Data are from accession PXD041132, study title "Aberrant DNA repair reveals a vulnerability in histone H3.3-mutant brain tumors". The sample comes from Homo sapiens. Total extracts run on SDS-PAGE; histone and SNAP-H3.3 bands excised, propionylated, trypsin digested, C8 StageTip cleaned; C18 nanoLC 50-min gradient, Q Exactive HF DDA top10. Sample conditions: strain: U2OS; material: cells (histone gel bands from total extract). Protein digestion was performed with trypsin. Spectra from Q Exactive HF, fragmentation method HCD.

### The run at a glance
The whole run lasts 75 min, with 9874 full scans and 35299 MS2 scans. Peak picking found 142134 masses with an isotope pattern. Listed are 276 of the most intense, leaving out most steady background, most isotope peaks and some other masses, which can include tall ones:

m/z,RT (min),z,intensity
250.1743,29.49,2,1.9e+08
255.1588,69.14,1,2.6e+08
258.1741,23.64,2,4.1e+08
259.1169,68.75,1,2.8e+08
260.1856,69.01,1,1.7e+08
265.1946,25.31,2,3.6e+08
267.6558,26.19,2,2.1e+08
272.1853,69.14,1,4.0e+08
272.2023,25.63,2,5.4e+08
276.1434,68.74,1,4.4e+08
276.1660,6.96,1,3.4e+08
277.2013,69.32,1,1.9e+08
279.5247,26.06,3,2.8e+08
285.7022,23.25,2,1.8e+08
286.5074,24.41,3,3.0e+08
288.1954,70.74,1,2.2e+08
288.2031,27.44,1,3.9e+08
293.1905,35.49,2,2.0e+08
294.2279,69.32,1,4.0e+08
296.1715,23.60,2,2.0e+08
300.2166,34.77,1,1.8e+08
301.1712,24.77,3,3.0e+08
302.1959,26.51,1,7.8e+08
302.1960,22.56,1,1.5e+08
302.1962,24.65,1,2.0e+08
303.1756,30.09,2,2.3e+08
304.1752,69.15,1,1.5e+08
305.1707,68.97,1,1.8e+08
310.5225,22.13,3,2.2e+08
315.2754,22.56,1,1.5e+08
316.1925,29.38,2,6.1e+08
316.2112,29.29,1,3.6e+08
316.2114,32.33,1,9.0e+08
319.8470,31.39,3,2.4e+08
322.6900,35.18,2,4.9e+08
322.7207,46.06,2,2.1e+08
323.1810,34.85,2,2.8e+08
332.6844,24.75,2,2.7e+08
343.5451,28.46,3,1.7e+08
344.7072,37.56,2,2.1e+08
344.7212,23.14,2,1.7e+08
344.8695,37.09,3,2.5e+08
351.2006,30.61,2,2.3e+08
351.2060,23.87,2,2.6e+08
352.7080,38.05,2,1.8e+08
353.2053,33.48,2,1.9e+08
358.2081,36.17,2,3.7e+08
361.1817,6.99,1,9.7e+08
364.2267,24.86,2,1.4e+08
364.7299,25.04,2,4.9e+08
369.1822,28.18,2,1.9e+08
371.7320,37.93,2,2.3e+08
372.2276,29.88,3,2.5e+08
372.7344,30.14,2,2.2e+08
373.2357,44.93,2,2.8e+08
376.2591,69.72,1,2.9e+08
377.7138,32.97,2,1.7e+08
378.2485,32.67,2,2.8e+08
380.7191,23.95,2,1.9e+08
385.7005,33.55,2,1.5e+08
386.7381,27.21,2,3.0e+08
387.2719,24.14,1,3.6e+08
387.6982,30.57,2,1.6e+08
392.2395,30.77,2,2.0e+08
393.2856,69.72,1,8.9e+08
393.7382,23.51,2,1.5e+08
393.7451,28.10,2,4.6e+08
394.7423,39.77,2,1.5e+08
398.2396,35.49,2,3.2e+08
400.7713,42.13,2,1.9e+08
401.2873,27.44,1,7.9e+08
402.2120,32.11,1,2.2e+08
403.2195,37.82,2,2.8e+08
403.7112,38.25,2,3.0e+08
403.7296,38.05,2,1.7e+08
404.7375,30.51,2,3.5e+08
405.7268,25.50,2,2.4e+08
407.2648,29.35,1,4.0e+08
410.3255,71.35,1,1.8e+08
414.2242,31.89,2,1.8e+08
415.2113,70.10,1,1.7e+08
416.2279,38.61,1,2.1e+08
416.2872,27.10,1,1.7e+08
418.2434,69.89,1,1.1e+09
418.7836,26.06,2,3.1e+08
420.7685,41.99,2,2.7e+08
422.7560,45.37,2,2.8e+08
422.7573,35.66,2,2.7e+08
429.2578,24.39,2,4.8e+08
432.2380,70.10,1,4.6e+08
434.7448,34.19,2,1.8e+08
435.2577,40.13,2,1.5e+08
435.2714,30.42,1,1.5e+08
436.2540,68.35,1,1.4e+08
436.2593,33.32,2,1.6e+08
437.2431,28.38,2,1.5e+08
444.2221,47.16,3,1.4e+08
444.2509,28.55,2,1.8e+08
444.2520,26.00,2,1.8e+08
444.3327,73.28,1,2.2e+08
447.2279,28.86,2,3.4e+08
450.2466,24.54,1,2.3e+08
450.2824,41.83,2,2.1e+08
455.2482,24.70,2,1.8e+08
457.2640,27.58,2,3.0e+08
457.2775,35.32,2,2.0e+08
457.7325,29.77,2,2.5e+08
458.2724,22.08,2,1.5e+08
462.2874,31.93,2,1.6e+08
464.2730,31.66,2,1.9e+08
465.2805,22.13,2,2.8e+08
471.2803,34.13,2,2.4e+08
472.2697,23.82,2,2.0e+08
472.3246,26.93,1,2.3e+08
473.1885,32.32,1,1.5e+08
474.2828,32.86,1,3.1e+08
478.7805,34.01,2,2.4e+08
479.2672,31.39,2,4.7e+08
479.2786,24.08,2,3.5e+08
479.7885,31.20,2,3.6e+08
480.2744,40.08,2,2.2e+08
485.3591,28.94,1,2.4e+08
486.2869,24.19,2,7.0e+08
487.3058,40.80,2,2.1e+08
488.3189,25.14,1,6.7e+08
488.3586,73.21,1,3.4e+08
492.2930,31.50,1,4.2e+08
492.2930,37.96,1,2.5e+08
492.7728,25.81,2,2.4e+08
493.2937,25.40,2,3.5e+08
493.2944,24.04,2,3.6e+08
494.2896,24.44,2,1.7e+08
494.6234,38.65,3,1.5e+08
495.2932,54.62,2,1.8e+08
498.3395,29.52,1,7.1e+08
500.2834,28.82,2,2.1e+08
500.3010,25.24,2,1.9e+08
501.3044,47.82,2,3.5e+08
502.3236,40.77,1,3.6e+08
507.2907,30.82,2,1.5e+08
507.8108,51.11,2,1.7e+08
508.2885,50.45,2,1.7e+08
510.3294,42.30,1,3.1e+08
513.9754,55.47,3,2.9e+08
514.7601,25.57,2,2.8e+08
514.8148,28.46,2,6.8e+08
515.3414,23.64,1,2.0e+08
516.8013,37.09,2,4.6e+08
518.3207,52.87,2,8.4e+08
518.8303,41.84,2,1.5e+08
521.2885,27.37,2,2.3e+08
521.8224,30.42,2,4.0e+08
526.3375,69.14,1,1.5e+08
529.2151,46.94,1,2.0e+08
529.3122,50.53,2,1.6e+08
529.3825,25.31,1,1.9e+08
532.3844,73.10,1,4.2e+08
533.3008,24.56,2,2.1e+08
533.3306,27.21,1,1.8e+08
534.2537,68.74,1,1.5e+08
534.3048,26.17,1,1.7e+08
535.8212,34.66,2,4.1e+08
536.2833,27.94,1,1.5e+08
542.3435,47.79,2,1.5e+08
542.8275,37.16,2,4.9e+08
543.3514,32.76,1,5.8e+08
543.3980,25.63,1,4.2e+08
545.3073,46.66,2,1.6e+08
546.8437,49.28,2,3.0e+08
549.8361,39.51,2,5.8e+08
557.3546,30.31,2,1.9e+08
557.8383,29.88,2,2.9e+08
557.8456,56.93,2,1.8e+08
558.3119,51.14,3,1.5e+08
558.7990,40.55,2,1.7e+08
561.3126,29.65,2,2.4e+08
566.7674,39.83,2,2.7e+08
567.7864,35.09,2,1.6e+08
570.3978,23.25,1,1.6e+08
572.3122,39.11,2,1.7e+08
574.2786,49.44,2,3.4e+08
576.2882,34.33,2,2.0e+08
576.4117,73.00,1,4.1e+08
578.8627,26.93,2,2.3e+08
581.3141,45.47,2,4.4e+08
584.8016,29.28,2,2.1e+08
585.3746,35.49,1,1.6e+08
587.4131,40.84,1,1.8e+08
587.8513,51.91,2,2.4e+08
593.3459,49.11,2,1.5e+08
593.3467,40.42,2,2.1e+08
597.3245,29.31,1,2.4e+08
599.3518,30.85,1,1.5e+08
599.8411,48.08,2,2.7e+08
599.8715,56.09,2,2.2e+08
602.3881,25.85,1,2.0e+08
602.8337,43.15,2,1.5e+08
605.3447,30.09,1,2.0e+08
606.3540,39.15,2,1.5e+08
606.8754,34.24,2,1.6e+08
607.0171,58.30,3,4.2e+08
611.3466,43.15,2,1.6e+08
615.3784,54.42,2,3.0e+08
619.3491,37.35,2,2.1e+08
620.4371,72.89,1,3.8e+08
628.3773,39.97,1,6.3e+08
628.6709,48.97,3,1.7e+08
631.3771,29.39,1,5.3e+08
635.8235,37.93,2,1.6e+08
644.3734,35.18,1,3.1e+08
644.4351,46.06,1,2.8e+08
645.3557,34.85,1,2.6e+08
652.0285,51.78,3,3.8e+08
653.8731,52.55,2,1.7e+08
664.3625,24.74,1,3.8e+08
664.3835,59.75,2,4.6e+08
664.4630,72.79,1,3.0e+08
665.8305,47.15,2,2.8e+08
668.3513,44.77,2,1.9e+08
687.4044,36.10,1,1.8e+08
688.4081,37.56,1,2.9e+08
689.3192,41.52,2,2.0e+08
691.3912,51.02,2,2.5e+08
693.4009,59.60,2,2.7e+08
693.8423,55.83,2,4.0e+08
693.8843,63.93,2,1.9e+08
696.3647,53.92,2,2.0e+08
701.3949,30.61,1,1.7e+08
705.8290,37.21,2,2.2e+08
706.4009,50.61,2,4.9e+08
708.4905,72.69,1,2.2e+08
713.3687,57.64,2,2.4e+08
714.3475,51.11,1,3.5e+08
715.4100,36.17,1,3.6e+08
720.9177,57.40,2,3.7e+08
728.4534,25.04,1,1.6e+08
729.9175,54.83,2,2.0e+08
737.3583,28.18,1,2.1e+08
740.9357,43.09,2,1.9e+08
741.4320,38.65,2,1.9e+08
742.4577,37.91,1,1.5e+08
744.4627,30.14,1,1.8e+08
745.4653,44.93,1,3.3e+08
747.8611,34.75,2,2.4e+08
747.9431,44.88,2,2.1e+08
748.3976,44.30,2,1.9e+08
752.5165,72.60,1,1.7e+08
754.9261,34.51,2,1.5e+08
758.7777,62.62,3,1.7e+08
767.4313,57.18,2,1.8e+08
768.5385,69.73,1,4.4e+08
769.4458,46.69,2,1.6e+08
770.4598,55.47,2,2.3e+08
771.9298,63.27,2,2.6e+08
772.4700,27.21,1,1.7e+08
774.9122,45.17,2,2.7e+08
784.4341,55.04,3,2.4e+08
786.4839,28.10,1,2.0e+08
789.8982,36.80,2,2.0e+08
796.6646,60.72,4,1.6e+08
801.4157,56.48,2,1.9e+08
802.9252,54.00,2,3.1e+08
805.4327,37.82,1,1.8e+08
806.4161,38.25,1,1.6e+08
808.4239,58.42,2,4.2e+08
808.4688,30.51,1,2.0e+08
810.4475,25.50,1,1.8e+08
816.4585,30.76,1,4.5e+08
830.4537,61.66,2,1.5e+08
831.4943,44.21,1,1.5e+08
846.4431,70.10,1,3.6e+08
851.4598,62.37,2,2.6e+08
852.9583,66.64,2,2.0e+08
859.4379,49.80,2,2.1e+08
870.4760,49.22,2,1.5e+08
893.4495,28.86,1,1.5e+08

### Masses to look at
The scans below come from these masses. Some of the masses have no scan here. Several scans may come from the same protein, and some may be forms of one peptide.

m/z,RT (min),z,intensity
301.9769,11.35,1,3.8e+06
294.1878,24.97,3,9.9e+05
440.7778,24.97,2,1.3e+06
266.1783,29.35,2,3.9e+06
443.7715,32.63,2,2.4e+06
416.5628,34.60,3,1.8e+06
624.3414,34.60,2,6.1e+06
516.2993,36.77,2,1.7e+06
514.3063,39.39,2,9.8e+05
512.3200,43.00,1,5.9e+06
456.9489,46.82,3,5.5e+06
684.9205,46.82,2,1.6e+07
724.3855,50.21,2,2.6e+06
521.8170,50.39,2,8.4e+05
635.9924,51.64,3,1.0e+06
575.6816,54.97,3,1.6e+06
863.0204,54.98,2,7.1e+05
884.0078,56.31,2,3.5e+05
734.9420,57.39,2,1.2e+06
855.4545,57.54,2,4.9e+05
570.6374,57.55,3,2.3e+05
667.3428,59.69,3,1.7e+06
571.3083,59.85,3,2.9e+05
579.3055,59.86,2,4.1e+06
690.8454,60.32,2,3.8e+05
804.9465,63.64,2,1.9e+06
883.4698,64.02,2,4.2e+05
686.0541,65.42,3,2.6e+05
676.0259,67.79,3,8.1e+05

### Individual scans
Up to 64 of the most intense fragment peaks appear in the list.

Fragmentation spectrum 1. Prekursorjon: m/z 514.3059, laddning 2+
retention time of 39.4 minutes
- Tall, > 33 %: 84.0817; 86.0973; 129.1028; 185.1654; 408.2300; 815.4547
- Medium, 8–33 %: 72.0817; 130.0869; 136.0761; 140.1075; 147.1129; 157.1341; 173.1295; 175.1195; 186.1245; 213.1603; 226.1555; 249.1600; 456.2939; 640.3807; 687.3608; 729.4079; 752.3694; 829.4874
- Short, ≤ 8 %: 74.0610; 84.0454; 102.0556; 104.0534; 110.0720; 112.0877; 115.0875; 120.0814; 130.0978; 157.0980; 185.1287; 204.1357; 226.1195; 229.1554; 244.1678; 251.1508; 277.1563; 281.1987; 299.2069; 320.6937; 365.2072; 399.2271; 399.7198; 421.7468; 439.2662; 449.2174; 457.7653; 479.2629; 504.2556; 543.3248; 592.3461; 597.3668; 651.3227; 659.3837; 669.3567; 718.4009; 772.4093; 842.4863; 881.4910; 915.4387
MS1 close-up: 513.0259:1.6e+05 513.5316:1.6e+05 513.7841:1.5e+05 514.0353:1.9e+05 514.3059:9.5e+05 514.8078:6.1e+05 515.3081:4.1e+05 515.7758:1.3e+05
Suggested sequence: GKLHIFNAK, probability 85%; alternatively LVPTRWAGK, probability 10%
Another sequence also explains some of the peaks.
From: PHD finger protein 6 (PHF6, Q8IWS0)
Ions assigned for the leading candidate:
y(1)	147.1129
y(4)	479.2629
y(5)	592.3461
y(6)	729.4079
y(6)²⁺	365.2072
y(7)	842.4863
y(7)²⁺	421.7468
b(2)	186.1245
b(3)	299.2069
b(8)	881.4910
y(1)-H2O	129.1028
y(1)-NH3	130.0869
b(3)-H2O	281.1987
Imm-K-NH3	84.0817
Imm-L/I	86.0973
Imm-H	110.0720
Imm-F	120.0814
Probably mixed in: IYTFNQSR/2 at m/z 514.76, with y(1) 175.1195, b(2) 277.1563, y(4) 504.2556, y(5) 651.3227, y(6) 752.3694, y(7) 915.4387

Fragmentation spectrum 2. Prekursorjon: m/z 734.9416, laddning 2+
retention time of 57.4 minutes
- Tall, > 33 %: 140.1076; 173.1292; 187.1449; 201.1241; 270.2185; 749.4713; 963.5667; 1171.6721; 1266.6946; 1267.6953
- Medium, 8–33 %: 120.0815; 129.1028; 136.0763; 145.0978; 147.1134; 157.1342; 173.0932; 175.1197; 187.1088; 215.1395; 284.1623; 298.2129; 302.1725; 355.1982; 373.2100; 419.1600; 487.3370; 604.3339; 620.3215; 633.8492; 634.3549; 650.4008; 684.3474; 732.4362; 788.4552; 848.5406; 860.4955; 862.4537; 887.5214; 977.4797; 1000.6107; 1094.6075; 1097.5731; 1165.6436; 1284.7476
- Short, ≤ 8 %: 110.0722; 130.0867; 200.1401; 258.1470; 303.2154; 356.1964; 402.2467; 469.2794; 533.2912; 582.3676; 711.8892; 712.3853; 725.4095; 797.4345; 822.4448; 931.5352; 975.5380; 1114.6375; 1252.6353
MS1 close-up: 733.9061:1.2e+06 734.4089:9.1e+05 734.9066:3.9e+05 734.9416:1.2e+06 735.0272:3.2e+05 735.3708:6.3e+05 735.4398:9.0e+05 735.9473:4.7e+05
Suggested sequence: K(prop)LGNLVK(prop)NTLEK, probability 90%
From: BRO1 domain-containing protein BROX (BROX, Q5VW32)
Ions assigned:
y(1)	147.1134
y(5)	604.3339
y(6)	788.4552
y(7)	887.5214
y(8)	1000.6107
y(9)	1114.6375
y(10)	1171.6721
y(11)	1284.7476
b(2)	298.2129
b(4)	469.2794
b(5)	582.3676
y(1)-H2O	129.1028
y(1)-NH3	130.0867
y(2)-H2O	258.1470
a(1)	157.1342
a(2)	270.2185

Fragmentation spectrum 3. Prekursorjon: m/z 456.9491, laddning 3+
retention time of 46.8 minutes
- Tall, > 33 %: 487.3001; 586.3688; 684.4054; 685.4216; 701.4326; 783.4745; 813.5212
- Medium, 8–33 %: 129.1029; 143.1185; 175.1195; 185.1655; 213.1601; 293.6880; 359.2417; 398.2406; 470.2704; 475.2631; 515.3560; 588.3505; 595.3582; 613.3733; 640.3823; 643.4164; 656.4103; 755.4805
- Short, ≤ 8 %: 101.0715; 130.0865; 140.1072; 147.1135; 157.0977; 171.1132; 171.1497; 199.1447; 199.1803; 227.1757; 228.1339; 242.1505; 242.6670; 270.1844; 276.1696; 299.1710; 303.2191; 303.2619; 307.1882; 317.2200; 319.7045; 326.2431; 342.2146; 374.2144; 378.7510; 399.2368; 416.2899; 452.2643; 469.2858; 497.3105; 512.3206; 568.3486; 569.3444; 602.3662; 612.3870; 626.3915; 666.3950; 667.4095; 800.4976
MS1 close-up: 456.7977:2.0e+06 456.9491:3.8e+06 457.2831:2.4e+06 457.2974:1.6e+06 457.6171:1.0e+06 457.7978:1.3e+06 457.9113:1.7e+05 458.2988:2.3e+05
Suggested sequence: IRELTAVVQK(prop)R, probability 90%
From: Small ribosomal subunit protein uS3 (RPS3, P23396)
Ions assigned:
y(1)	175.1195
y(2)	359.2417
y(3)	487.3001
y(4)	586.3688
y(4)²⁺	293.6880
b(3)	399.2368
b(4)	512.3206
b(5)	613.3733
b(5)²⁺	307.1882
b(6)	684.4054
b(7)	783.4745
y(2)-NH3	342.2146
y(3)-H2O	469.2858
y(3)-NH3	470.2704
y(4)-NH3	569.3444
b(5)-H2O	595.3582
b(6)-H2O	666.3950
a(6)	656.4103
a(7)	755.4805
internal-AV-CO	143.1185
internal-AV	171.1132
internal-VV-CO	171.1497
internal-VV	199.1447
internal-VQ	228.1339
internal-AVV	270.1844
internal-AVVQ	398.2406
Imm-Q	101.0715

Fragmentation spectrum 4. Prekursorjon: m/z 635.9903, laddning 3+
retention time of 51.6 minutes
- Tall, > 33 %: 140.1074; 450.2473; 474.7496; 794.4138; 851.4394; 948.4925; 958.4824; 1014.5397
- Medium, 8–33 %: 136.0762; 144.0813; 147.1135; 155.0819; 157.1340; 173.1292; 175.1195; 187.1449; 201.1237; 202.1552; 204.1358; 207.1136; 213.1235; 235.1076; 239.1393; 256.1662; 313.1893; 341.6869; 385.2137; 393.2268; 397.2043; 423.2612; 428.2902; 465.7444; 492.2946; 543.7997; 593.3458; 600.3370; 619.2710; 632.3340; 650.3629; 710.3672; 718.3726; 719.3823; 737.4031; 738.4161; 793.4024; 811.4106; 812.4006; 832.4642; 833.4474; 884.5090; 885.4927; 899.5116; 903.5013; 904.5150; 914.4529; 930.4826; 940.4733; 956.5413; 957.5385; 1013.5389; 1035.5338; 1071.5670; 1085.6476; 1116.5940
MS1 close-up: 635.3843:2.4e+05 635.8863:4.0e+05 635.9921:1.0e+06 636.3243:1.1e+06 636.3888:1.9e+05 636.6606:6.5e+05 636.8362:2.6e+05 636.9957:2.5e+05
Suggested sequence: K(prop)QHPYTFPGGSGTVFAR, probability 90%
From: Polypeptide N-acetylgalactosaminyltransferase 2 (GALNT2, Q10471)
Ions assigned:
y(1)	175.1195
y(3)	393.2268
y(4)	492.2946
y(5)	593.3458
y(6)	650.3629
y(7)	737.4031
y(8)	794.4138
y(9)	851.4394
y(10)	948.4925
y(10)²⁺	474.7496
b(2)	313.1893
b(3)	450.2473
b(5)	710.3672
b(6)	811.4106
b(7)	958.4824
y(7)-H2O	719.3823
y(10)-H2O	930.4826
y(10)-H2O²⁺	465.7444
b(6)-H2O	793.4024
b(6)-H2O²⁺	397.2043
b(7)-H2O	940.4733
a(1)	157.1340
internal-PG	155.0819
internal-TV-CO	173.1292
internal-TV	201.1237
Imm-Y	136.0762

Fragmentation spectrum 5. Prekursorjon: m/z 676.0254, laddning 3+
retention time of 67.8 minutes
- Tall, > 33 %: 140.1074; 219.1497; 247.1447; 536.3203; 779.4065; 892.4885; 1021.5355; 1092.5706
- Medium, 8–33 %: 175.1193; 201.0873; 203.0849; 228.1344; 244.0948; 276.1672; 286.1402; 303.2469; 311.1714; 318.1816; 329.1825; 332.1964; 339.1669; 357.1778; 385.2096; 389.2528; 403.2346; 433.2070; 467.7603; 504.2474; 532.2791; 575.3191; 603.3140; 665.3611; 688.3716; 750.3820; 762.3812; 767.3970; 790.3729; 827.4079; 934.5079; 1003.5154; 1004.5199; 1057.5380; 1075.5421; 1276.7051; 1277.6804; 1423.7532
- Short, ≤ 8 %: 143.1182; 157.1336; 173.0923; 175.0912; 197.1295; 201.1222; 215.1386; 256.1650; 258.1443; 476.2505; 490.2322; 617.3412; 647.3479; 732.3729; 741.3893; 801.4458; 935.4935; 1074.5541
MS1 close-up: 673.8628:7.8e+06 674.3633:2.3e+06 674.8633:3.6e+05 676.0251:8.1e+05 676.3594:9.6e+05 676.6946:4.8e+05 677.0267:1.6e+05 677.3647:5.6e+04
Suggested sequence: FVADGIFK(prop)AELNEFLTR, probability 90%
From: Small ribosomal subunit protein uS3 (RPS3, P23396)
Ions assigned:
y(1)	175.1193
y(2)	276.1672
y(3)	389.2528
y(4)	536.3203
y(5)	665.3611
y(6)	779.4065
y(7)	892.4885
y(8)	1021.5355
y(9)	1092.5706
y(10)	1276.7051
y(11)	1423.7532
b(2)	247.1447
b(3)	318.1816
b(4)	433.2070
b(5)	490.2322
b(6)	603.3140
b(7)	750.3820
b(8)	934.5079
b(8)²⁺	467.7603
y(5)-H2O	647.3479
y(6)-NH3	762.3812
y(8)-H2O	1003.5154
y(8)-NH3	1004.5199
y(9)-H2O	1074.5541
y(9)-NH3	1075.5421
b(7)-H2O	732.3729
a(2)	219.1497
a(6)	575.3191
internal-AE-CO	173.0923
internal-LT-H2O	197.1295
internal-AE	201.0873
internal-LT	215.1386
internal-LN	228.1344
internal-NE	244.0948
internal-K(prop)A	256.1650
internal-VAD	286.1402
internal-FK(prop)	332.1964
internal-ELN-H2O	339.1669
internal-ELN	357.1778
internal-K(prop)AE	385.2096
internal-FK(prop)A	403.2346
internal-LNEF	504.2474
internal-FK(prop)AE	532.2791

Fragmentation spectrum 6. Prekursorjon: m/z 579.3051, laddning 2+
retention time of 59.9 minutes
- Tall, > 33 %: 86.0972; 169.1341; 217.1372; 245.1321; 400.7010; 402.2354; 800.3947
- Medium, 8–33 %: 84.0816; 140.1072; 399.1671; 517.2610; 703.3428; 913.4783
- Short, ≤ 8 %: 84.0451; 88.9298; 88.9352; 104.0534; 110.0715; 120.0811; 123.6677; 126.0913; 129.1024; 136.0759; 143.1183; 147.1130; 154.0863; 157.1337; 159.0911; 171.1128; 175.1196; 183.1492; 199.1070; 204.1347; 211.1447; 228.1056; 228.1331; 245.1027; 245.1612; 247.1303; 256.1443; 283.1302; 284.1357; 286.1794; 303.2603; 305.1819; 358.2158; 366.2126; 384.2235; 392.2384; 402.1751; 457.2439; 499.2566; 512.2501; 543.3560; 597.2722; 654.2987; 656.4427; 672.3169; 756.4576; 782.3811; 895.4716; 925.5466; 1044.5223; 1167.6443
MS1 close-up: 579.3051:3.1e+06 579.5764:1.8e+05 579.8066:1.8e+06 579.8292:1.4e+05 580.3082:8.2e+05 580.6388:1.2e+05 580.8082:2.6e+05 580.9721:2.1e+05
Suggested sequence: IMLPWDPTGK, probability 99%
From: Small ribosomal subunit protein uS3 (RPS3, P23396)
Ions assigned:
y(1)	147.1130
y(2)	204.1347
y(3)	305.1819
y(4)	402.2354
y(5)	517.2610
y(6)	703.3428
y(7)	800.3947
y(7)²⁺	400.7010
y(8)	913.4783
y(8)²⁺	457.2439
y(9)	1044.5223
b(2)	245.1321
b(3)	358.2158
y(1)-H2O	129.1024
y(4)-H2O	384.2235
y(5)-H2O	499.2566
y(7)-H2O	782.3811
y(8)-H2O	895.4716
a(2)	217.1372
internal-PT-CO	171.1128
internal-LP-CO	183.1492
internal-PT	199.1070
internal-LP	211.1447
internal-PWD	399.1671
internal-LPWD	512.2501
Imm-K-NH3	84.0816
Imm-L/I	86.0972
Imm-M	104.0534
Imm-W	159.0911

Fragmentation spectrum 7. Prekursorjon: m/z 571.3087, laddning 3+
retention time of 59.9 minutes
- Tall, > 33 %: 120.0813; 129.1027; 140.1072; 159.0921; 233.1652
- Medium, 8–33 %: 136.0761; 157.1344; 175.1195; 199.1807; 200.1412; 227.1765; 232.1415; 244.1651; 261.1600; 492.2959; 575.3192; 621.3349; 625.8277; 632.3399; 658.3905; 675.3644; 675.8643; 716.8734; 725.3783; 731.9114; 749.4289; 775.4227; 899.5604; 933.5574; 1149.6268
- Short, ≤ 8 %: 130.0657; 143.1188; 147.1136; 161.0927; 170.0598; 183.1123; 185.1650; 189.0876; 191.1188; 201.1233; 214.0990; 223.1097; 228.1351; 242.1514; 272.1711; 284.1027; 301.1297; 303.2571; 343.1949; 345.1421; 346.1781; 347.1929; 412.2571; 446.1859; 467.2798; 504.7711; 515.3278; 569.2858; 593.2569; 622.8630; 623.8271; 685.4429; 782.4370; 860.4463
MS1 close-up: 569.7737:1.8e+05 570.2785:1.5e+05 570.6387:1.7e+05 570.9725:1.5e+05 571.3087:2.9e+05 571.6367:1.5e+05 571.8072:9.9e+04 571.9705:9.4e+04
Suggested sequence: FIWNSEK(prop)KEFLGR at M+2, probability 85%
From: Sodium/potassium-transporting ATPase subunit beta-1 (ATP1B1, P05026)
Ions assigned:
y(1)	175.1195
y(2)	232.1415
y(4)	492.2959
y(5)	621.3349
y(6)	749.4289
y(7)	933.5574
y(7)²⁺	467.2798
y(9)	1149.6268
y(9)²⁺	575.3192
y(10)²⁺	632.3399
y(11)²⁺	725.3783
b(2)	261.1600
y(10)-NH3²⁺	623.8271
y(11)-NH3²⁺	716.8734
a(2)	233.1652
internal-WN	301.1297
Imm-F	120.0813
Imm-W	159.0921

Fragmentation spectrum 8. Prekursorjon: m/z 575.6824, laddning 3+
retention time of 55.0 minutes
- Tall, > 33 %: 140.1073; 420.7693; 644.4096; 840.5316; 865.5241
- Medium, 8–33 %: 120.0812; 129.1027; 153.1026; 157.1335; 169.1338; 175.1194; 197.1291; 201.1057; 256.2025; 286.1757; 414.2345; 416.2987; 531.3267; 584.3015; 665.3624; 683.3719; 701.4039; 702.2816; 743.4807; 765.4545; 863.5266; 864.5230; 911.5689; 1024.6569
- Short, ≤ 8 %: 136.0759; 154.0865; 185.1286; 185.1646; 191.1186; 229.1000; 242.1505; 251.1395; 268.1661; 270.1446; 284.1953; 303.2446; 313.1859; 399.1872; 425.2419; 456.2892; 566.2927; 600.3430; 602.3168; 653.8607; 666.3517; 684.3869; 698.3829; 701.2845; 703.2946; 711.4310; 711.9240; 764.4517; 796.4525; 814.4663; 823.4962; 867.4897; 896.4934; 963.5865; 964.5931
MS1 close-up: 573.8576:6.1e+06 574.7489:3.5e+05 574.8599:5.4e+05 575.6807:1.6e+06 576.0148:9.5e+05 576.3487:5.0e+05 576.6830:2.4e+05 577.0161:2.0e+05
Suggested sequence: TK(prop)QSTVLAPVIDLKR, probability 90%
From: Splicing factor 45 (RBM17, Q96I25)
Ions assigned:
y(1)	175.1194
y(3)	416.2987
y(4)	531.3267
y(5)	644.4096
y(6)	743.4807
y(7)	840.5316
y(7)²⁺	420.7693
y(8)	911.5689
y(8)²⁺	456.2892
y(9)	1024.6569
b(2)	286.1757
b(3)	414.2345
b(4)²⁺	251.1395
b(5)	602.3168
b(7)	814.4663
b(13)²⁺	711.9240
y(7)-NH3	823.4962
y(13)-H2O²⁺	711.4310
b(2)-H2O	268.1661
b(5)-H2O	584.3015
b(6)-H2O	683.3719
b(7)-H2O	796.4525
b(8)-H2O	867.4897
internal-LA-CO	157.1335
internal-PV-CO	169.1338
internal-LA	185.1286
internal-PV	197.1291
internal-VLA	284.1953
internal-K(prop)Q	313.1859
internal-PVID	425.2419

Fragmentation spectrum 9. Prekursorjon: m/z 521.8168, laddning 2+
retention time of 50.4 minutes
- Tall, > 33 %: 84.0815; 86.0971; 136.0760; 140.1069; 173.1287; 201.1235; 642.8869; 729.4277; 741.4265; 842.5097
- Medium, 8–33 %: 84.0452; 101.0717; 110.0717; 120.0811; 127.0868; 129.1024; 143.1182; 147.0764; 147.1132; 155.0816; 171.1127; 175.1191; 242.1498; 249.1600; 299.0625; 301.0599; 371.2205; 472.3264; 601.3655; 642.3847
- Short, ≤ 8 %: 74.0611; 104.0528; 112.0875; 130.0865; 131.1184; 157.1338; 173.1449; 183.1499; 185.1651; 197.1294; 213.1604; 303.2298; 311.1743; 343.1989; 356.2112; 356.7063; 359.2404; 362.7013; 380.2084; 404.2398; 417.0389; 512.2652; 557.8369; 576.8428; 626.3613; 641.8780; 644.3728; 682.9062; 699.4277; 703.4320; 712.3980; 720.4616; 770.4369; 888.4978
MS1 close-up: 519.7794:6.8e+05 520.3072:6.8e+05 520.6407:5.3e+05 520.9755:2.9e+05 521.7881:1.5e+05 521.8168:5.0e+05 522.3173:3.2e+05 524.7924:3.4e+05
Suggested sequence: TVLQEIK(prop)R, probability 90%
From: PHD finger protein 6 (PHF6, Q8IWS0)
Ions assigned:
y(1)	175.1191
y(2)	359.2404
y(3)	472.3264
y(4)	601.3655
y(5)	729.4277
y(6)	842.5097
b(2)	201.1235
y(5)-NH3	712.3980
y(5)-H2O²⁺	356.2112
y(5)-NH3²⁺	356.7063
a(1)	74.0611
a(2)	173.1287
Imm-E-H2O	84.0452
Imm-L/I	86.0971
Imm-Q	101.0717
Imm-R-NH3	112.0875

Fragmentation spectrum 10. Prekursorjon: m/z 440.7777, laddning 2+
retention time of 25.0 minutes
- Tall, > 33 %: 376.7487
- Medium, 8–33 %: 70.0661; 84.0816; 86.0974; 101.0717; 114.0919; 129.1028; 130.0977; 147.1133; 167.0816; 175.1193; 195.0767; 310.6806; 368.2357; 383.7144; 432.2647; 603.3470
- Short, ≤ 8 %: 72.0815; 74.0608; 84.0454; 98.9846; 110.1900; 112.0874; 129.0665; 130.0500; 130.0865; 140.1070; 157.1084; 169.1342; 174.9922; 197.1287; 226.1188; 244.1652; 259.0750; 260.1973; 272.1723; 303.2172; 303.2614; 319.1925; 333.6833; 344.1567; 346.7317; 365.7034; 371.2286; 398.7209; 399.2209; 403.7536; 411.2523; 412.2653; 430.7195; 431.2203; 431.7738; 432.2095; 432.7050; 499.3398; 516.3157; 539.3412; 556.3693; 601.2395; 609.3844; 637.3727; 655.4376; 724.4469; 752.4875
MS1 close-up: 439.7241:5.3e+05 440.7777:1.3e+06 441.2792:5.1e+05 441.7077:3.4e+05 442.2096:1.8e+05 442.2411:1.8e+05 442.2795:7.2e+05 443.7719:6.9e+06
Suggested sequence: GAPVKRPR, probability 99%
From: Active regulator of SIRT1 (RPS19BP1, Q86WX3)
Ions assigned:
y(1)	175.1193
y(2)	272.1723
y(4)	556.3693
y(5)	655.4376
y(6)	752.4875
y(6)²⁺	376.7487
y(7)²⁺	412.2653
b(2)	129.0665
b(3)	226.1188
b(6)	609.3844
y(1)-H2O	157.1084
y(4)-NH3	539.3412
y(6)-NH3²⁺	368.2357
y(7)-NH3²⁺	403.7536
a(2)	101.0717
precursor-H2O²⁺	431.7738
precursor-NH3²⁺	432.2647
internal-PV-CO	169.1342
internal-PV	197.1287
Imm-P	70.0661
Imm-V	72.0815
Imm-K-NH3	84.0816
Imm-R-NH3	112.0874

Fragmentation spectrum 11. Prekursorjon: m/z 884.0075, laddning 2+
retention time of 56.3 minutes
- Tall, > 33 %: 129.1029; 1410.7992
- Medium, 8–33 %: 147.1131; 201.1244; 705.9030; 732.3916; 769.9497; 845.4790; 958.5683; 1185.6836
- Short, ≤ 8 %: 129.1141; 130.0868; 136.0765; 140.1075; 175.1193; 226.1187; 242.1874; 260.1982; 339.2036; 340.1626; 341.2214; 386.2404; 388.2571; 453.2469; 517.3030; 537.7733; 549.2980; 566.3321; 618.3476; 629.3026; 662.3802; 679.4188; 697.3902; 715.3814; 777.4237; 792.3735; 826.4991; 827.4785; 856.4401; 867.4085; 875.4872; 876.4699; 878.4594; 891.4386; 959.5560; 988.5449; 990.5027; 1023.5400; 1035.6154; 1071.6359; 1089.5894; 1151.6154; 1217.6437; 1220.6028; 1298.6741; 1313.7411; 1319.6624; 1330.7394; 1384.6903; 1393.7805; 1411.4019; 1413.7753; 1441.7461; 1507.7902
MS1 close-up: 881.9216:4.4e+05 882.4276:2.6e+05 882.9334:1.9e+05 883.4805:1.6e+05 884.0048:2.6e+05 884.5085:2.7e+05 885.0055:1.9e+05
Suggested sequence: DLKPQNLLINTEGAIK, probability 99%
From: Cyclin-dependent kinase 2 (CDK2, P24941)
Ions assigned:
y(1)	147.1131
y(2)	260.1982
y(4)	388.2571
y(5)	517.3030
y(6)	618.3476
y(7)	732.3916
y(8)	845.4790
y(9)	958.5683
y(10)	1071.6359
y(11)	1185.6836
y(12)	1313.7411
y(13)	1410.7992
y(13)²⁺	705.9030
y(14)²⁺	769.9497
y(15)²⁺	826.4991
b(9)	1035.6154
b(14)	1507.7902
y(1)-H2O	129.1029
y(1)-NH3	130.0868
y(2)-H2O	242.1874
y(8)-H2O	827.4785
y(13)-NH3	1393.7805
y(13)-NH3²⁺	697.3902
b(3)-H2O	339.2036
b(10)-H2O²⁺	566.3321
a(2)	201.1244
precursor-NH3²⁺	875.4872
internal-PQ	226.1187
internal-PQN	340.1626
internal-NLL	341.2214
internal-PQNL	453.2469
internal-PQNLLI	679.4188

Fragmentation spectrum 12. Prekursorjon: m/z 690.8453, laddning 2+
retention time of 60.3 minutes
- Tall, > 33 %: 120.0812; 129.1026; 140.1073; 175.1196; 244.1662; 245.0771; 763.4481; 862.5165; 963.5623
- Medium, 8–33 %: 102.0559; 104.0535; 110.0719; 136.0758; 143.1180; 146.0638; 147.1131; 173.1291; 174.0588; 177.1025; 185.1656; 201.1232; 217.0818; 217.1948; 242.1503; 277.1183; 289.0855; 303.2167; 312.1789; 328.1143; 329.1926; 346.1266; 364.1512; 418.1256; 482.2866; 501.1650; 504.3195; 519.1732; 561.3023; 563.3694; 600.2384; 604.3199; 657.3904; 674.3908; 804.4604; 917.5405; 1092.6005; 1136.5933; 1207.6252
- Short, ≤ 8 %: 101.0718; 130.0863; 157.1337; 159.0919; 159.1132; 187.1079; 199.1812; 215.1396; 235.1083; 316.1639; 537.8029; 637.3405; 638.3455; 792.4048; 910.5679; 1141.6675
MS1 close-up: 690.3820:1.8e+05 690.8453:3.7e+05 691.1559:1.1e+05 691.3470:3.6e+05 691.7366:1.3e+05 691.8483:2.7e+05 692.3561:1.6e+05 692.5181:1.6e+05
Suggested sequence: (ac)-MDETVAEFIKR, probability 99%
From: Centromere protein N (CENPN, Q96H22)
Ions assigned:
y(1)	175.1196
y(2)	303.2167
y(4)	563.3694
y(6)	763.4481
y(7)	862.5165
y(8)	963.5623
y(8)²⁺	482.2866
y(9)	1092.6005
y(10)	1207.6252
y(10)²⁺	604.3199
b(1)	174.0588
b(2)	289.0855
b(3)	418.1256
b(4)	519.1732
y(5)-H2O	674.3908
y(9)-H2O²⁺	537.8029
b(4)-H2O	501.1650
b(5)-H2O	600.2384
a(1)	146.0638
internal-TV-CO	173.1291
internal-TV	201.1232
internal-DE-CO	217.0818
internal-DE	245.0771
internal-EF	277.1183
internal-DET-H2O	328.1143
internal-DET	346.1266
Imm-E	102.0559
Imm-M	104.0535
Imm-F	120.0812

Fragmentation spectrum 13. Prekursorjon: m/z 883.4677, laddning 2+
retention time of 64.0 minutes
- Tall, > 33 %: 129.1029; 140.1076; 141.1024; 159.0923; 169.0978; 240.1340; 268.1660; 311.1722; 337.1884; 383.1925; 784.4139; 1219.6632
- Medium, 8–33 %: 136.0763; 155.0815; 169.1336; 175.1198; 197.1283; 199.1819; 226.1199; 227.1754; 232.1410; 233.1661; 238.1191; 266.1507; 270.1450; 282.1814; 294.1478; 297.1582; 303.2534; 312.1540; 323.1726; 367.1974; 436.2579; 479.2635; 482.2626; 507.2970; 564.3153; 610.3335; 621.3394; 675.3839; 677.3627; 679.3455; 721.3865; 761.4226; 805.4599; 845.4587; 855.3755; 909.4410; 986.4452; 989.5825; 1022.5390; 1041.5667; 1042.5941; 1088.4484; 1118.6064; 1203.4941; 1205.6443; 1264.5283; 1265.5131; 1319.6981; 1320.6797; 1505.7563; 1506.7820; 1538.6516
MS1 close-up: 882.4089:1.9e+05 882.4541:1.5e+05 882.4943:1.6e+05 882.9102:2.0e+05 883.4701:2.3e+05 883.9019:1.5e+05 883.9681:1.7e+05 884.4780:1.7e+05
Suggested sequence: FIWNSEK(prop)K(prop)EFLGR, probability 75%
From: Sodium/potassium-transporting ATPase subunit beta-1 (ATP1B1, P05026), if the peptide is right
Ions assigned:
y(1)	175.1198
y(2)	232.1410
y(5)	621.3394
y(6)	805.4599
y(7)	989.5825
y(8)	1118.6064
y(9)	1205.6443
y(10)	1319.6981
y(11)	1505.7563
a(2)	233.1661
Imm-W	159.0923

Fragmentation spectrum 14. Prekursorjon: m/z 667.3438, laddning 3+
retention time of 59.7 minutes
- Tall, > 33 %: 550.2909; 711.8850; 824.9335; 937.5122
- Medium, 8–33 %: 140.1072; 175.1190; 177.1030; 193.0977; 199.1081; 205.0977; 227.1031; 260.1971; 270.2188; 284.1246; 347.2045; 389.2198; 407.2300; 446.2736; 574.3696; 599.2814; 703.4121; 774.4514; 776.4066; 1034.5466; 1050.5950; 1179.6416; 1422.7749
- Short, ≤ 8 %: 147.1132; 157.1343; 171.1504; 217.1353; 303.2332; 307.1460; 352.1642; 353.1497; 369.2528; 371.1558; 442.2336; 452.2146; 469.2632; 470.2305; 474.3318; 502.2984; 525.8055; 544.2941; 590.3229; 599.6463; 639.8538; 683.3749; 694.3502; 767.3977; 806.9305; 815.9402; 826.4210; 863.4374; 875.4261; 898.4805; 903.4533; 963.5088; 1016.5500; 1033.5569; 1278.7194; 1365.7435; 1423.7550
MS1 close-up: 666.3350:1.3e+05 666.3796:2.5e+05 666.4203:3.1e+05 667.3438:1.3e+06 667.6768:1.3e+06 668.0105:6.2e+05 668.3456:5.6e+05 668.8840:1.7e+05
Suggested sequence: FGFPEGSVELYAEKVATR, probability 99%
From: Small ribosomal subunit protein uS3 (RPS3, P23396)
Ions assigned:
y(1)	175.1190
y(3)	347.2045
y(4)	446.2736
y(5)	574.3696
y(6)	703.4121
y(7)	774.4514
y(8)	937.5122
y(8)²⁺	469.2632
y(9)	1050.5950
y(9)²⁺	525.8055
y(10)	1179.6416
y(10)²⁺	590.3229
y(11)	1278.7194
y(11)²⁺	639.8538
y(12)	1365.7435
y(12)²⁺	683.3749
y(13)	1422.7749
y(13)²⁺	711.8850
y(14)²⁺	776.4066
y(15)²⁺	824.9335
y(15)³⁺	550.2909
b(2)	205.0977
b(3)	352.1642
y(14)-H2O²⁺	767.3977
a(2)	177.1030
internal-PE-CO	199.1081
internal-PE	227.1031
internal-PEG	284.1246
internal-PEGS	371.1558

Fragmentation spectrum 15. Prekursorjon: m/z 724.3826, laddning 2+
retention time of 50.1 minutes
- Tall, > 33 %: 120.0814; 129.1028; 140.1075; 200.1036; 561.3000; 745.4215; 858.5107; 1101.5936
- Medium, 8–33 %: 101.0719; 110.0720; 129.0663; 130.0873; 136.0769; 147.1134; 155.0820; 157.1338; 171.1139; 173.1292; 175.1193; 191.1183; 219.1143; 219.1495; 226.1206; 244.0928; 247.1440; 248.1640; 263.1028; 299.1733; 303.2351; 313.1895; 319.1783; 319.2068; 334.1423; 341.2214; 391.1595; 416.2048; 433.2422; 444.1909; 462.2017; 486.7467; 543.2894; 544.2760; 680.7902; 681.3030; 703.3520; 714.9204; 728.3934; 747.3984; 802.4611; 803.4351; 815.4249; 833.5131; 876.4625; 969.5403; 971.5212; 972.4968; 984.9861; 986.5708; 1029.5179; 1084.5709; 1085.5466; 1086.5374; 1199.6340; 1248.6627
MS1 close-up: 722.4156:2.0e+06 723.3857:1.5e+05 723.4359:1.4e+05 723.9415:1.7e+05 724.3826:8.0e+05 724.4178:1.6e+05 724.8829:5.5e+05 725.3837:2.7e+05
Suggested sequence: AGAFDQLK(prop)QNATK, probability 90%
From: Signal recognition particle subunit SRP54 (SRP54, P61011)
Ions assigned:
y(1)	147.1134
y(2)	248.1640
y(4)	433.2422
y(5)	561.3000
y(6)	745.4215
y(7)	858.5107
y(8)	986.5708
y(9)	1101.5936
y(10)	1248.6627
b(2)	129.0663
b(3)	200.1036
b(5)	462.2017
b(7)	703.3520
y(1)-H2O	129.1028
y(1)-NH3	130.0873
y(5)-H2O	543.2894
y(5)-NH3	544.2760
y(6)-NH3	728.3934
y(8)-NH3	969.5403
y(9)-NH3	1084.5709
b(5)-H2O	444.1909
a(2)	101.0719
internal-AF-CO	191.1183
internal-AF	219.1143
internal-DQ	244.0928
internal-FD	263.1028
internal-K(prop)Q	313.1895
internal-AFD	334.1423
internal-FDQ	391.1595
Imm-F	120.0814

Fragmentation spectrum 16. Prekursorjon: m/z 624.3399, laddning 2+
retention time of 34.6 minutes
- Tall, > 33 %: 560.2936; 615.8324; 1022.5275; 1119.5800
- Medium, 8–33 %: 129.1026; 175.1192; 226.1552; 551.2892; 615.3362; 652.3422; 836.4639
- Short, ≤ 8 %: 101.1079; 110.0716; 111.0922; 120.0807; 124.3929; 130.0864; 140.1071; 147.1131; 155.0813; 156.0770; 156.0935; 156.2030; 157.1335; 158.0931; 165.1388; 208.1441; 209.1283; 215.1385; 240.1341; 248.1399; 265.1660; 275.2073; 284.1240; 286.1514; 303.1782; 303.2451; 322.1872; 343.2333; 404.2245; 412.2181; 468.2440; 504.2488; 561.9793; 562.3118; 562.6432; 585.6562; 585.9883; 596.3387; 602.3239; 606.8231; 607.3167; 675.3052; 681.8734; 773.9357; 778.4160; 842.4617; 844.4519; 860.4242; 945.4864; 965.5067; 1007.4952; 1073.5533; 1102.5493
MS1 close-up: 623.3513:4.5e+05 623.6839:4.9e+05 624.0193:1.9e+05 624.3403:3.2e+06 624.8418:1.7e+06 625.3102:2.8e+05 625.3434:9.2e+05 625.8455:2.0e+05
Suggested sequence: QTAHLTRHQR, probability 60%
From: Zinc finger protein 82 homolog (ZFP82, Q8N141), if the peptide is right
Ions assigned:
y(1)	175.1192
y(2)	303.1782
y(4)	596.3387
b(5)	551.2892
b(6)	652.3422
b(9)	1073.5533
y(1)-NH3	158.0931
y(2)-NH3	286.1514
b(3)-NH3	284.1240
precursor-H2O²⁺	615.3362
precursor-NH3²⁺	615.8324
internal-AHL	322.1872
Imm-H	110.0716

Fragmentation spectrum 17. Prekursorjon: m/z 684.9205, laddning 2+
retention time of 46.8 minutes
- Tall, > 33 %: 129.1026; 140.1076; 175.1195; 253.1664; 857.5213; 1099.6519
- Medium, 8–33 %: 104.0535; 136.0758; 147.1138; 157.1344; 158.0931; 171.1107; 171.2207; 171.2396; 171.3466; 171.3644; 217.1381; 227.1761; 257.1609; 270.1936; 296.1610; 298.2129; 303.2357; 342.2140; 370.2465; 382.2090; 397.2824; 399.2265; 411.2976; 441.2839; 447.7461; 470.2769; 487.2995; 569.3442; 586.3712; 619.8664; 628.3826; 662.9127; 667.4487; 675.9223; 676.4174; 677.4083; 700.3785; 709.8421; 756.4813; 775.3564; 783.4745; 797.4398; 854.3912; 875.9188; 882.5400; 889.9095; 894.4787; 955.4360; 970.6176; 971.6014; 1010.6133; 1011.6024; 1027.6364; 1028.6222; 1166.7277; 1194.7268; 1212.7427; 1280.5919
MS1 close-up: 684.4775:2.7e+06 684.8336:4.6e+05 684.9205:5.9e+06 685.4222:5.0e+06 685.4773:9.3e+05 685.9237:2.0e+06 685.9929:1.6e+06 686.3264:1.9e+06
The same neutral mass as scan 3, at another charge and at about the same time. Recurring here: scan 3's b(7), y(1), y(3) and y(4).
Suggested sequence: IRELTAVVQK(prop)R, probability 90%
From: Small ribosomal subunit protein uS3 (RPS3, P23396)
Ions assigned:
y(1)	175.1195
y(3)	487.2995
y(4)	586.3712
y(6)	756.4813
y(7)	857.5213
y(8)	970.6176
y(9)	1099.6519
y(10)²⁺	628.3826
b(2)	270.1936
b(7)	783.4745
b(8)	882.5400
b(9)	1010.6133
b(10)	1194.7268
y(1)-NH3	158.0931
y(2)-NH3	342.2140
y(3)-NH3	470.2769
y(4)-NH3	569.3442
y(10)-NH3²⁺	619.8664
b(2)-NH3	253.1664
b(3)-NH3	382.2090
a(10)	1166.7277
precursor-H2O²⁺	675.9223
precursor-NH3²⁺	676.4174

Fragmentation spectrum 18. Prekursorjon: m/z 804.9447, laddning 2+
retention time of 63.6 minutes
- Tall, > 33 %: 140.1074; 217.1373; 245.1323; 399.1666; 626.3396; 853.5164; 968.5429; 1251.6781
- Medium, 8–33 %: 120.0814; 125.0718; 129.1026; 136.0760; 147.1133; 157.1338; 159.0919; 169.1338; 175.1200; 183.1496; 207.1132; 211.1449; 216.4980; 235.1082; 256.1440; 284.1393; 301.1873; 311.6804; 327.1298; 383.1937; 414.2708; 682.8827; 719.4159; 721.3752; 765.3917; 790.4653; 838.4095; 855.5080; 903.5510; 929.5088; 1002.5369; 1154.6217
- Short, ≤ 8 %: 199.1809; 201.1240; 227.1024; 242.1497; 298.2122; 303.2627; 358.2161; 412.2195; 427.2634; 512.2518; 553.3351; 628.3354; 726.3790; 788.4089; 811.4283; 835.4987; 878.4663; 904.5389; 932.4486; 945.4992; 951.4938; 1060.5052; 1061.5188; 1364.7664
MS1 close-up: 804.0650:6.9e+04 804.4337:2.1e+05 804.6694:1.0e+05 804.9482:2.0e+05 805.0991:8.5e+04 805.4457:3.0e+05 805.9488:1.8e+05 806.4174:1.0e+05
Compared with scan 6, this peptide measures about 451.28 Da heavier. The peaks in common include scan 6's b(2), b(3) and y(1). Shifted by that mass, divided by the ion's charge: that scan's y(4) to 853.5164 (y(8) here), y(5) to 968.5429 (y(9) here), y(6) to 1154.6217 (y(10) here), y(7) to 1251.6781 (y(11) here), y(7)²⁺ to 626.3396 (y(11)²⁺ here).
Suggested sequence: IMLPWDPTGK(prop)IGPK, probability 85%
From: Small ribosomal subunit protein uS3 (RPS3, P23396)
Ions assigned:
y(1)	147.1133
y(3)	301.1873
y(4)	414.2708
y(8)	853.5164
y(8)²⁺	427.2634
y(9)	968.5429
y(10)	1154.6217
y(11)	1251.6781
y(11)²⁺	626.3396
y(12)	1364.7664
y(12)²⁺	682.8827
b(2)	245.1323
b(3)	358.2161
y(1)-H2O	129.1026
y(8)-H2O	835.4987
a(2)	217.1373
internal-LP-CO	183.1496
internal-LP	211.1449
internal-GK(prop)	242.1497
internal-PW-CO	256.1440
internal-PW	284.1393
internal-K(prop)I	298.2122
internal-PWD	399.1666
internal-LPWD	512.2518
internal-PTGK(prop)I	553.3351
Imm-W	159.0919

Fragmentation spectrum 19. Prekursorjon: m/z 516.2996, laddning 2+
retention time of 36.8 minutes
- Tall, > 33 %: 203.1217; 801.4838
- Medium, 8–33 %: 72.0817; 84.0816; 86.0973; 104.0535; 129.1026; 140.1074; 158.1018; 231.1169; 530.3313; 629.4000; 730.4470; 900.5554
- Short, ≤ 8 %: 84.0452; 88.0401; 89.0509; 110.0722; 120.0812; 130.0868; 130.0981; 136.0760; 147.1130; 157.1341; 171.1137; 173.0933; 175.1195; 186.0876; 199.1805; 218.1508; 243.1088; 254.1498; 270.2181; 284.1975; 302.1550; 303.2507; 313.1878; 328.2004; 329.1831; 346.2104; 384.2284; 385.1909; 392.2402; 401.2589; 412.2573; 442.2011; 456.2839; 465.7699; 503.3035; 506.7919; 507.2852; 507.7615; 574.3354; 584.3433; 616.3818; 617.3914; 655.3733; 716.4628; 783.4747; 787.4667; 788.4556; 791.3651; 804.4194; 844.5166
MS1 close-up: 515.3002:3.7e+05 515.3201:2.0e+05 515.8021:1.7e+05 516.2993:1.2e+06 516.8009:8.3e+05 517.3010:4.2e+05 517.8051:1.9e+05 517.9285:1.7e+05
Suggested sequence: MVATVK(prop)QAK, probability 90%
From: Protein-lysine N-trimethyltransferase SMYD5 (SMYD5, Q6GMV2)
Ions assigned:
y(1)	147.1130
y(2)	218.1508
y(3)	346.2104
y(4)	530.3313
y(5)	629.4000
y(6)	730.4470
y(7)	801.4838
y(8)	900.5554
b(2)	231.1169
b(3)	302.1550
y(1)-H2O	129.1026
y(1)-NH3	130.0868
y(3)-H2O	328.2004
y(3)-NH3	329.1831
y(7)-H2O	783.4747
y(7)-H2O²⁺	392.2402
b(4)-H2O	385.1909
a(2)	203.1217
internal-VA	171.1137
internal-AT	173.0933
internal-VK(prop)	284.1975
internal-K(prop)Q	313.1878
internal-K(prop)QA	384.2284
internal-VK(prop)Q	412.2573
internal-ATVK(prop)	456.2839
Imm-V	72.0817
Imm-Q-NH3	84.0452
Imm-K-NH3	84.0816
Imm-M	104.0535

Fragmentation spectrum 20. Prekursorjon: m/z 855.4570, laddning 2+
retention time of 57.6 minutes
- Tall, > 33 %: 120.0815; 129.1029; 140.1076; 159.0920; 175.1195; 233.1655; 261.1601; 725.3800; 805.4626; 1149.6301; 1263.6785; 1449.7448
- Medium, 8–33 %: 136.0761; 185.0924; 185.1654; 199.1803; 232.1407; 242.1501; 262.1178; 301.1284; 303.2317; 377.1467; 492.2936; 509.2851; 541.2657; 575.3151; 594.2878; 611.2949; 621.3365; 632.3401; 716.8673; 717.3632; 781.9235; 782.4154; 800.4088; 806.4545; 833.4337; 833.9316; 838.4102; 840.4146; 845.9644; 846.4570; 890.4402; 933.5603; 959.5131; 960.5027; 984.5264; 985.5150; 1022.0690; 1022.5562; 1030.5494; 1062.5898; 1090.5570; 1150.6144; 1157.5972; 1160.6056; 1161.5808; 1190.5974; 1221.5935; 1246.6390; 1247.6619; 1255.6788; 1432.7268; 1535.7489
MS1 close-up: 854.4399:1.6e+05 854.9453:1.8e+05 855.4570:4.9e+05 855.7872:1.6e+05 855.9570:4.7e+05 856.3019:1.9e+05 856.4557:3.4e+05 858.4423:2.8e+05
Suggested sequence: FIWNSEKK(prop)EFLGR, probability 85%
From: Sodium/potassium-transporting ATPase subunit beta-1 (ATP1B1, P05026)
Ions assigned:
y(1)	175.1195
y(2)	232.1407
y(4)	492.2936
y(5)	621.3365
y(6)	805.4626
y(7)	933.5603
y(8)	1062.5898
y(9)	1149.6301
y(9)²⁺	575.3151
y(10)	1263.6785
y(10)²⁺	632.3401
y(11)	1449.7448
y(11)²⁺	725.3800
y(12)²⁺	781.9235
b(2)	261.1601
y(10)-NH3	1246.6390
y(11)-NH3	1432.7268
y(11)-NH3²⁺	716.8673
a(2)	233.1655
precursor-H2O²⁺	846.4570
internal-WN	301.1284
Imm-F	120.0815
Imm-W	159.0920
y(11)-NH3²⁺ M+1	717.3632

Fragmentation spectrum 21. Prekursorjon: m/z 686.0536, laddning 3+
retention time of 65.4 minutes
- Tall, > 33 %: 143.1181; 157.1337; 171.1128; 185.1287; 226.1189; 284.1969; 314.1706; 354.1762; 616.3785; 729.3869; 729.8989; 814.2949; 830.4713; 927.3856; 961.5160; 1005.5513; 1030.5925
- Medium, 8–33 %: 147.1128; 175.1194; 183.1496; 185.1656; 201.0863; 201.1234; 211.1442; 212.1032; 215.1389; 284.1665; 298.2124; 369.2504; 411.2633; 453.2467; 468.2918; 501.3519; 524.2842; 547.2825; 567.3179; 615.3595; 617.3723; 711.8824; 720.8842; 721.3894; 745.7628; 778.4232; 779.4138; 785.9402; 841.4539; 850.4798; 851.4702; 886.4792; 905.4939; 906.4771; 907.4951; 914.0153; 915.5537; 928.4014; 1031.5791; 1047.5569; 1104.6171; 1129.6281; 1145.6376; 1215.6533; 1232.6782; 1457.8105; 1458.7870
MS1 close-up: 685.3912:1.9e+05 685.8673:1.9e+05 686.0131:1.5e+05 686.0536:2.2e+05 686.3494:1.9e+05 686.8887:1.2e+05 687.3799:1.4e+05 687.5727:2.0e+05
Suggested sequence: AVLAELPQQVVQYFK(prop)HK at M+2, probability 90%
From: Copine-2 (CPNE2, Q96FN4)
Ions assigned:
y(1)	147.1128
y(3)	468.2918
y(4)	615.3595
y(5)	778.4232
y(6)	906.4771
y(7)	1005.5513
y(8)	1104.6171
y(9)	1232.6782
y(12)²⁺	785.9402
b(2)	171.1128
b(3)	284.1969
y(9)-NH3	1215.6533
y(11)-NH3²⁺	720.8842
y(13)-H2O²⁺	841.4539
b(10)-H2O	1031.5791
a(2)	143.1181
internal-LAE	314.1706
internal-PQQ	354.1762
internal-PQQV	453.2467
y(11)-NH3²⁺ M+1	721.3894

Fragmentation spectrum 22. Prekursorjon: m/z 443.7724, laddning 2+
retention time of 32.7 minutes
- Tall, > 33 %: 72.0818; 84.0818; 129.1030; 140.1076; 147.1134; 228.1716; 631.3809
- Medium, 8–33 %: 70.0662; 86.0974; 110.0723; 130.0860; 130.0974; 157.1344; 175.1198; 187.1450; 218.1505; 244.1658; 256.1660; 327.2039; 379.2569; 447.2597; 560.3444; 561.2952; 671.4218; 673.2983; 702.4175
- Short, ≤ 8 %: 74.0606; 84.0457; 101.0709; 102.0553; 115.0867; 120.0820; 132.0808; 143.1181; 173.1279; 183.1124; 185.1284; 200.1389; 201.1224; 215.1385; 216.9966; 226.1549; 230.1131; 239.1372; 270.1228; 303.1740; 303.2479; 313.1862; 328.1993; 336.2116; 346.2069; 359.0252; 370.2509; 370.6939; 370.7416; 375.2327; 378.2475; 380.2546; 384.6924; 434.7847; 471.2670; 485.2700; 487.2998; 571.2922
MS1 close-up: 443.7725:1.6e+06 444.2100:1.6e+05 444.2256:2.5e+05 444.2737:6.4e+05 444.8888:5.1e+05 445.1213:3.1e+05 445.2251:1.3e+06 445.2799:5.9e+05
Suggested sequence: K(prop)AALTQAK, probability 85%; alternatively (prop)-KAALTQAK, probability 5%
The fragments leave the site open.
From: Splicing factor 45 (RBM17, Q96I25)
Ions assigned for the leading candidate:
y(1)	147.1134
y(2)	218.1505
y(3)	346.2069
y(4)	447.2597
y(5)	560.3444
y(6)	631.3809
y(7)	702.4175
b(2)	256.1660
b(3)	327.2039
y(1)-H2O	129.1030
y(1)-NH3	130.0860
y(2)-H2O	200.1389
y(2)-NH3	201.1224
y(3)-H2O	328.1993
b(2)-NH3	239.1372
a(1)	157.1344
a(2)	228.1716
Imm-T	74.0606
Imm-Q-NH3	84.0457
Imm-K-NH3	84.0818
Imm-L/I	86.0974
Imm-Q	101.0709

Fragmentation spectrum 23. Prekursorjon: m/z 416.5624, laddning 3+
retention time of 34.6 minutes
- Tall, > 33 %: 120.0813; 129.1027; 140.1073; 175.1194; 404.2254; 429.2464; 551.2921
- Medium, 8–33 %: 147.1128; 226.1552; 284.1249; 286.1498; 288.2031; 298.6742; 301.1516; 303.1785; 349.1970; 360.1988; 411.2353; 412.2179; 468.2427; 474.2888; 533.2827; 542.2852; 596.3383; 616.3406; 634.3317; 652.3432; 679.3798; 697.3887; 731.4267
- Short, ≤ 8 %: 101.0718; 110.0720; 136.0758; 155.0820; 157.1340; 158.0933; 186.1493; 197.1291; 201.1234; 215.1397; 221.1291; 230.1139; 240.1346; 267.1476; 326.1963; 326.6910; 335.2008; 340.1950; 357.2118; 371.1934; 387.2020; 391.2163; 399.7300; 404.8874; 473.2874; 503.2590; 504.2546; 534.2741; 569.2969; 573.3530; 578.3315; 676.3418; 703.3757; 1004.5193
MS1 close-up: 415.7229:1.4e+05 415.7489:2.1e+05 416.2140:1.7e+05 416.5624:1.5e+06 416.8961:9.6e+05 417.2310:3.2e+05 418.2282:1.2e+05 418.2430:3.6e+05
Suggested sequence: QTAHLTRHQR, probability 99%
From: Zinc finger protein 82 homolog (ZFP82, Q8N141)
Ions assigned:
y(1)	175.1194
y(2)	303.1785
y(4)	596.3383
y(4)²⁺	298.6742
y(5)	697.3887
y(5)²⁺	349.1970
b(2)	230.1139
b(3)	301.1516
b(5)	551.2921
b(6)	652.3432
y(1)-NH3	158.0933
y(2)-NH3	286.1498
y(4)-H2O	578.3315
y(5)-H2O	679.3798
y(5)-H2O²⁺	340.1950
b(3)-NH3	284.1249
b(5)-H2O	533.2827
b(5)-NH3	534.2741
b(5)-H2O²⁺	267.1476
b(6)-H2O	634.3317
a(1)	101.0718
Imm-H	110.0720

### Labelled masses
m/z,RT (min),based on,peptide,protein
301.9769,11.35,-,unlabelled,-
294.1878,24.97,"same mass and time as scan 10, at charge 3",GAPVKRPR,RPS19BP1
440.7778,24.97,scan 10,GAPVKRPR,RPS19BP1
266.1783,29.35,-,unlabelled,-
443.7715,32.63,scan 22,K(prop)AALTQAK (site uncertain),RBM17
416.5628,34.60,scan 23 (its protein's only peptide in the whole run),QTAHLTRHQR,ZFP82 (rests on one peptide)
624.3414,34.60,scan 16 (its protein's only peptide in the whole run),QTAHLTRHQR (uncertain),"ZFP82, if the peptide is right (rests on one peptide)"
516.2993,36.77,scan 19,MVATVK(prop)QAK,SMYD5
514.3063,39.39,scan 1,GKLHIFNAK,PHF6
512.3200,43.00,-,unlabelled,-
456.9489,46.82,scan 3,IRELTAVVQK(prop)R,RPS3
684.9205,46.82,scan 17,IRELTAVVQK(prop)R,RPS3
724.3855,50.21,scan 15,AGAFDQLK(prop)QNATK,SRP54
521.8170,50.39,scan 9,TVLQEIK(prop)R,PHF6
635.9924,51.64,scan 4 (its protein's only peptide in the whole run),K(prop)QHPYTFPGGSGTVFAR,GALNT2 (rests on one peptide)
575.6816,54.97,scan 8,TK(prop)QSTVLAPVIDLKR,RBM17
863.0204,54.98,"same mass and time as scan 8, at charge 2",TK(prop)QSTVLAPVIDLKR,RBM17
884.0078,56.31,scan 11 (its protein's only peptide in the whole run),DLKPQNLLINTEGAIK,CDK2 (rests on one peptide)
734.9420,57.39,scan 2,K(prop)LGNLVK(prop)NTLEK,BROX
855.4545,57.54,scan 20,FIWNSEKK(prop)EFLGR,ATP1B1
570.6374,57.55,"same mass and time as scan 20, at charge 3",FIWNSEKK(prop)EFLGR,ATP1B1
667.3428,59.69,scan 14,FGFPEGSVELYAEKVATR,RPS3
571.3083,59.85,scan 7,FIWNSEK(prop)KEFLGR at M+2,ATP1B1
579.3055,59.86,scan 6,IMLPWDPTGK,RPS3
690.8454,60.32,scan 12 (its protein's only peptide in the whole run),(ac)-MDETVAEFIKR,CENPN (rests on one peptide)
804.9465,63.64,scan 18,IMLPWDPTGK(prop)IGPK,RPS3
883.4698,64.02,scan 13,FIWNSEK(prop)K(prop)EFLGR (uncertain),"ATP1B1, if the peptide is right"
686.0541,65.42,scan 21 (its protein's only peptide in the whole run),AVLAELPQQVVQYFK(prop)HK at M+2,CPNE2 (rests on one peptide)
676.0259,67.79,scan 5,FVADGIFK(prop)AELNEFLTR,RPS3

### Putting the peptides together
- Scans 1 and 9: 2 peptides of PHD finger protein 6 (PHF6, Q8IWS0). These scans cover residues 226-234 and 267-274 of its 365 residues.
- Scans 3, 5, 6, 14, 17 and 18: 5 peptides of Small ribosomal subunit protein uS3 (RPS3, P23396). These scans cover residues 11-27, 66-94 and 188-201 of its 243 residues.
- Scans 8 and 22: 2 peptides of Splicing factor 45 (RBM17, Q96I25). These scans cover residues 34-41 and 45-59 of its 401 residues.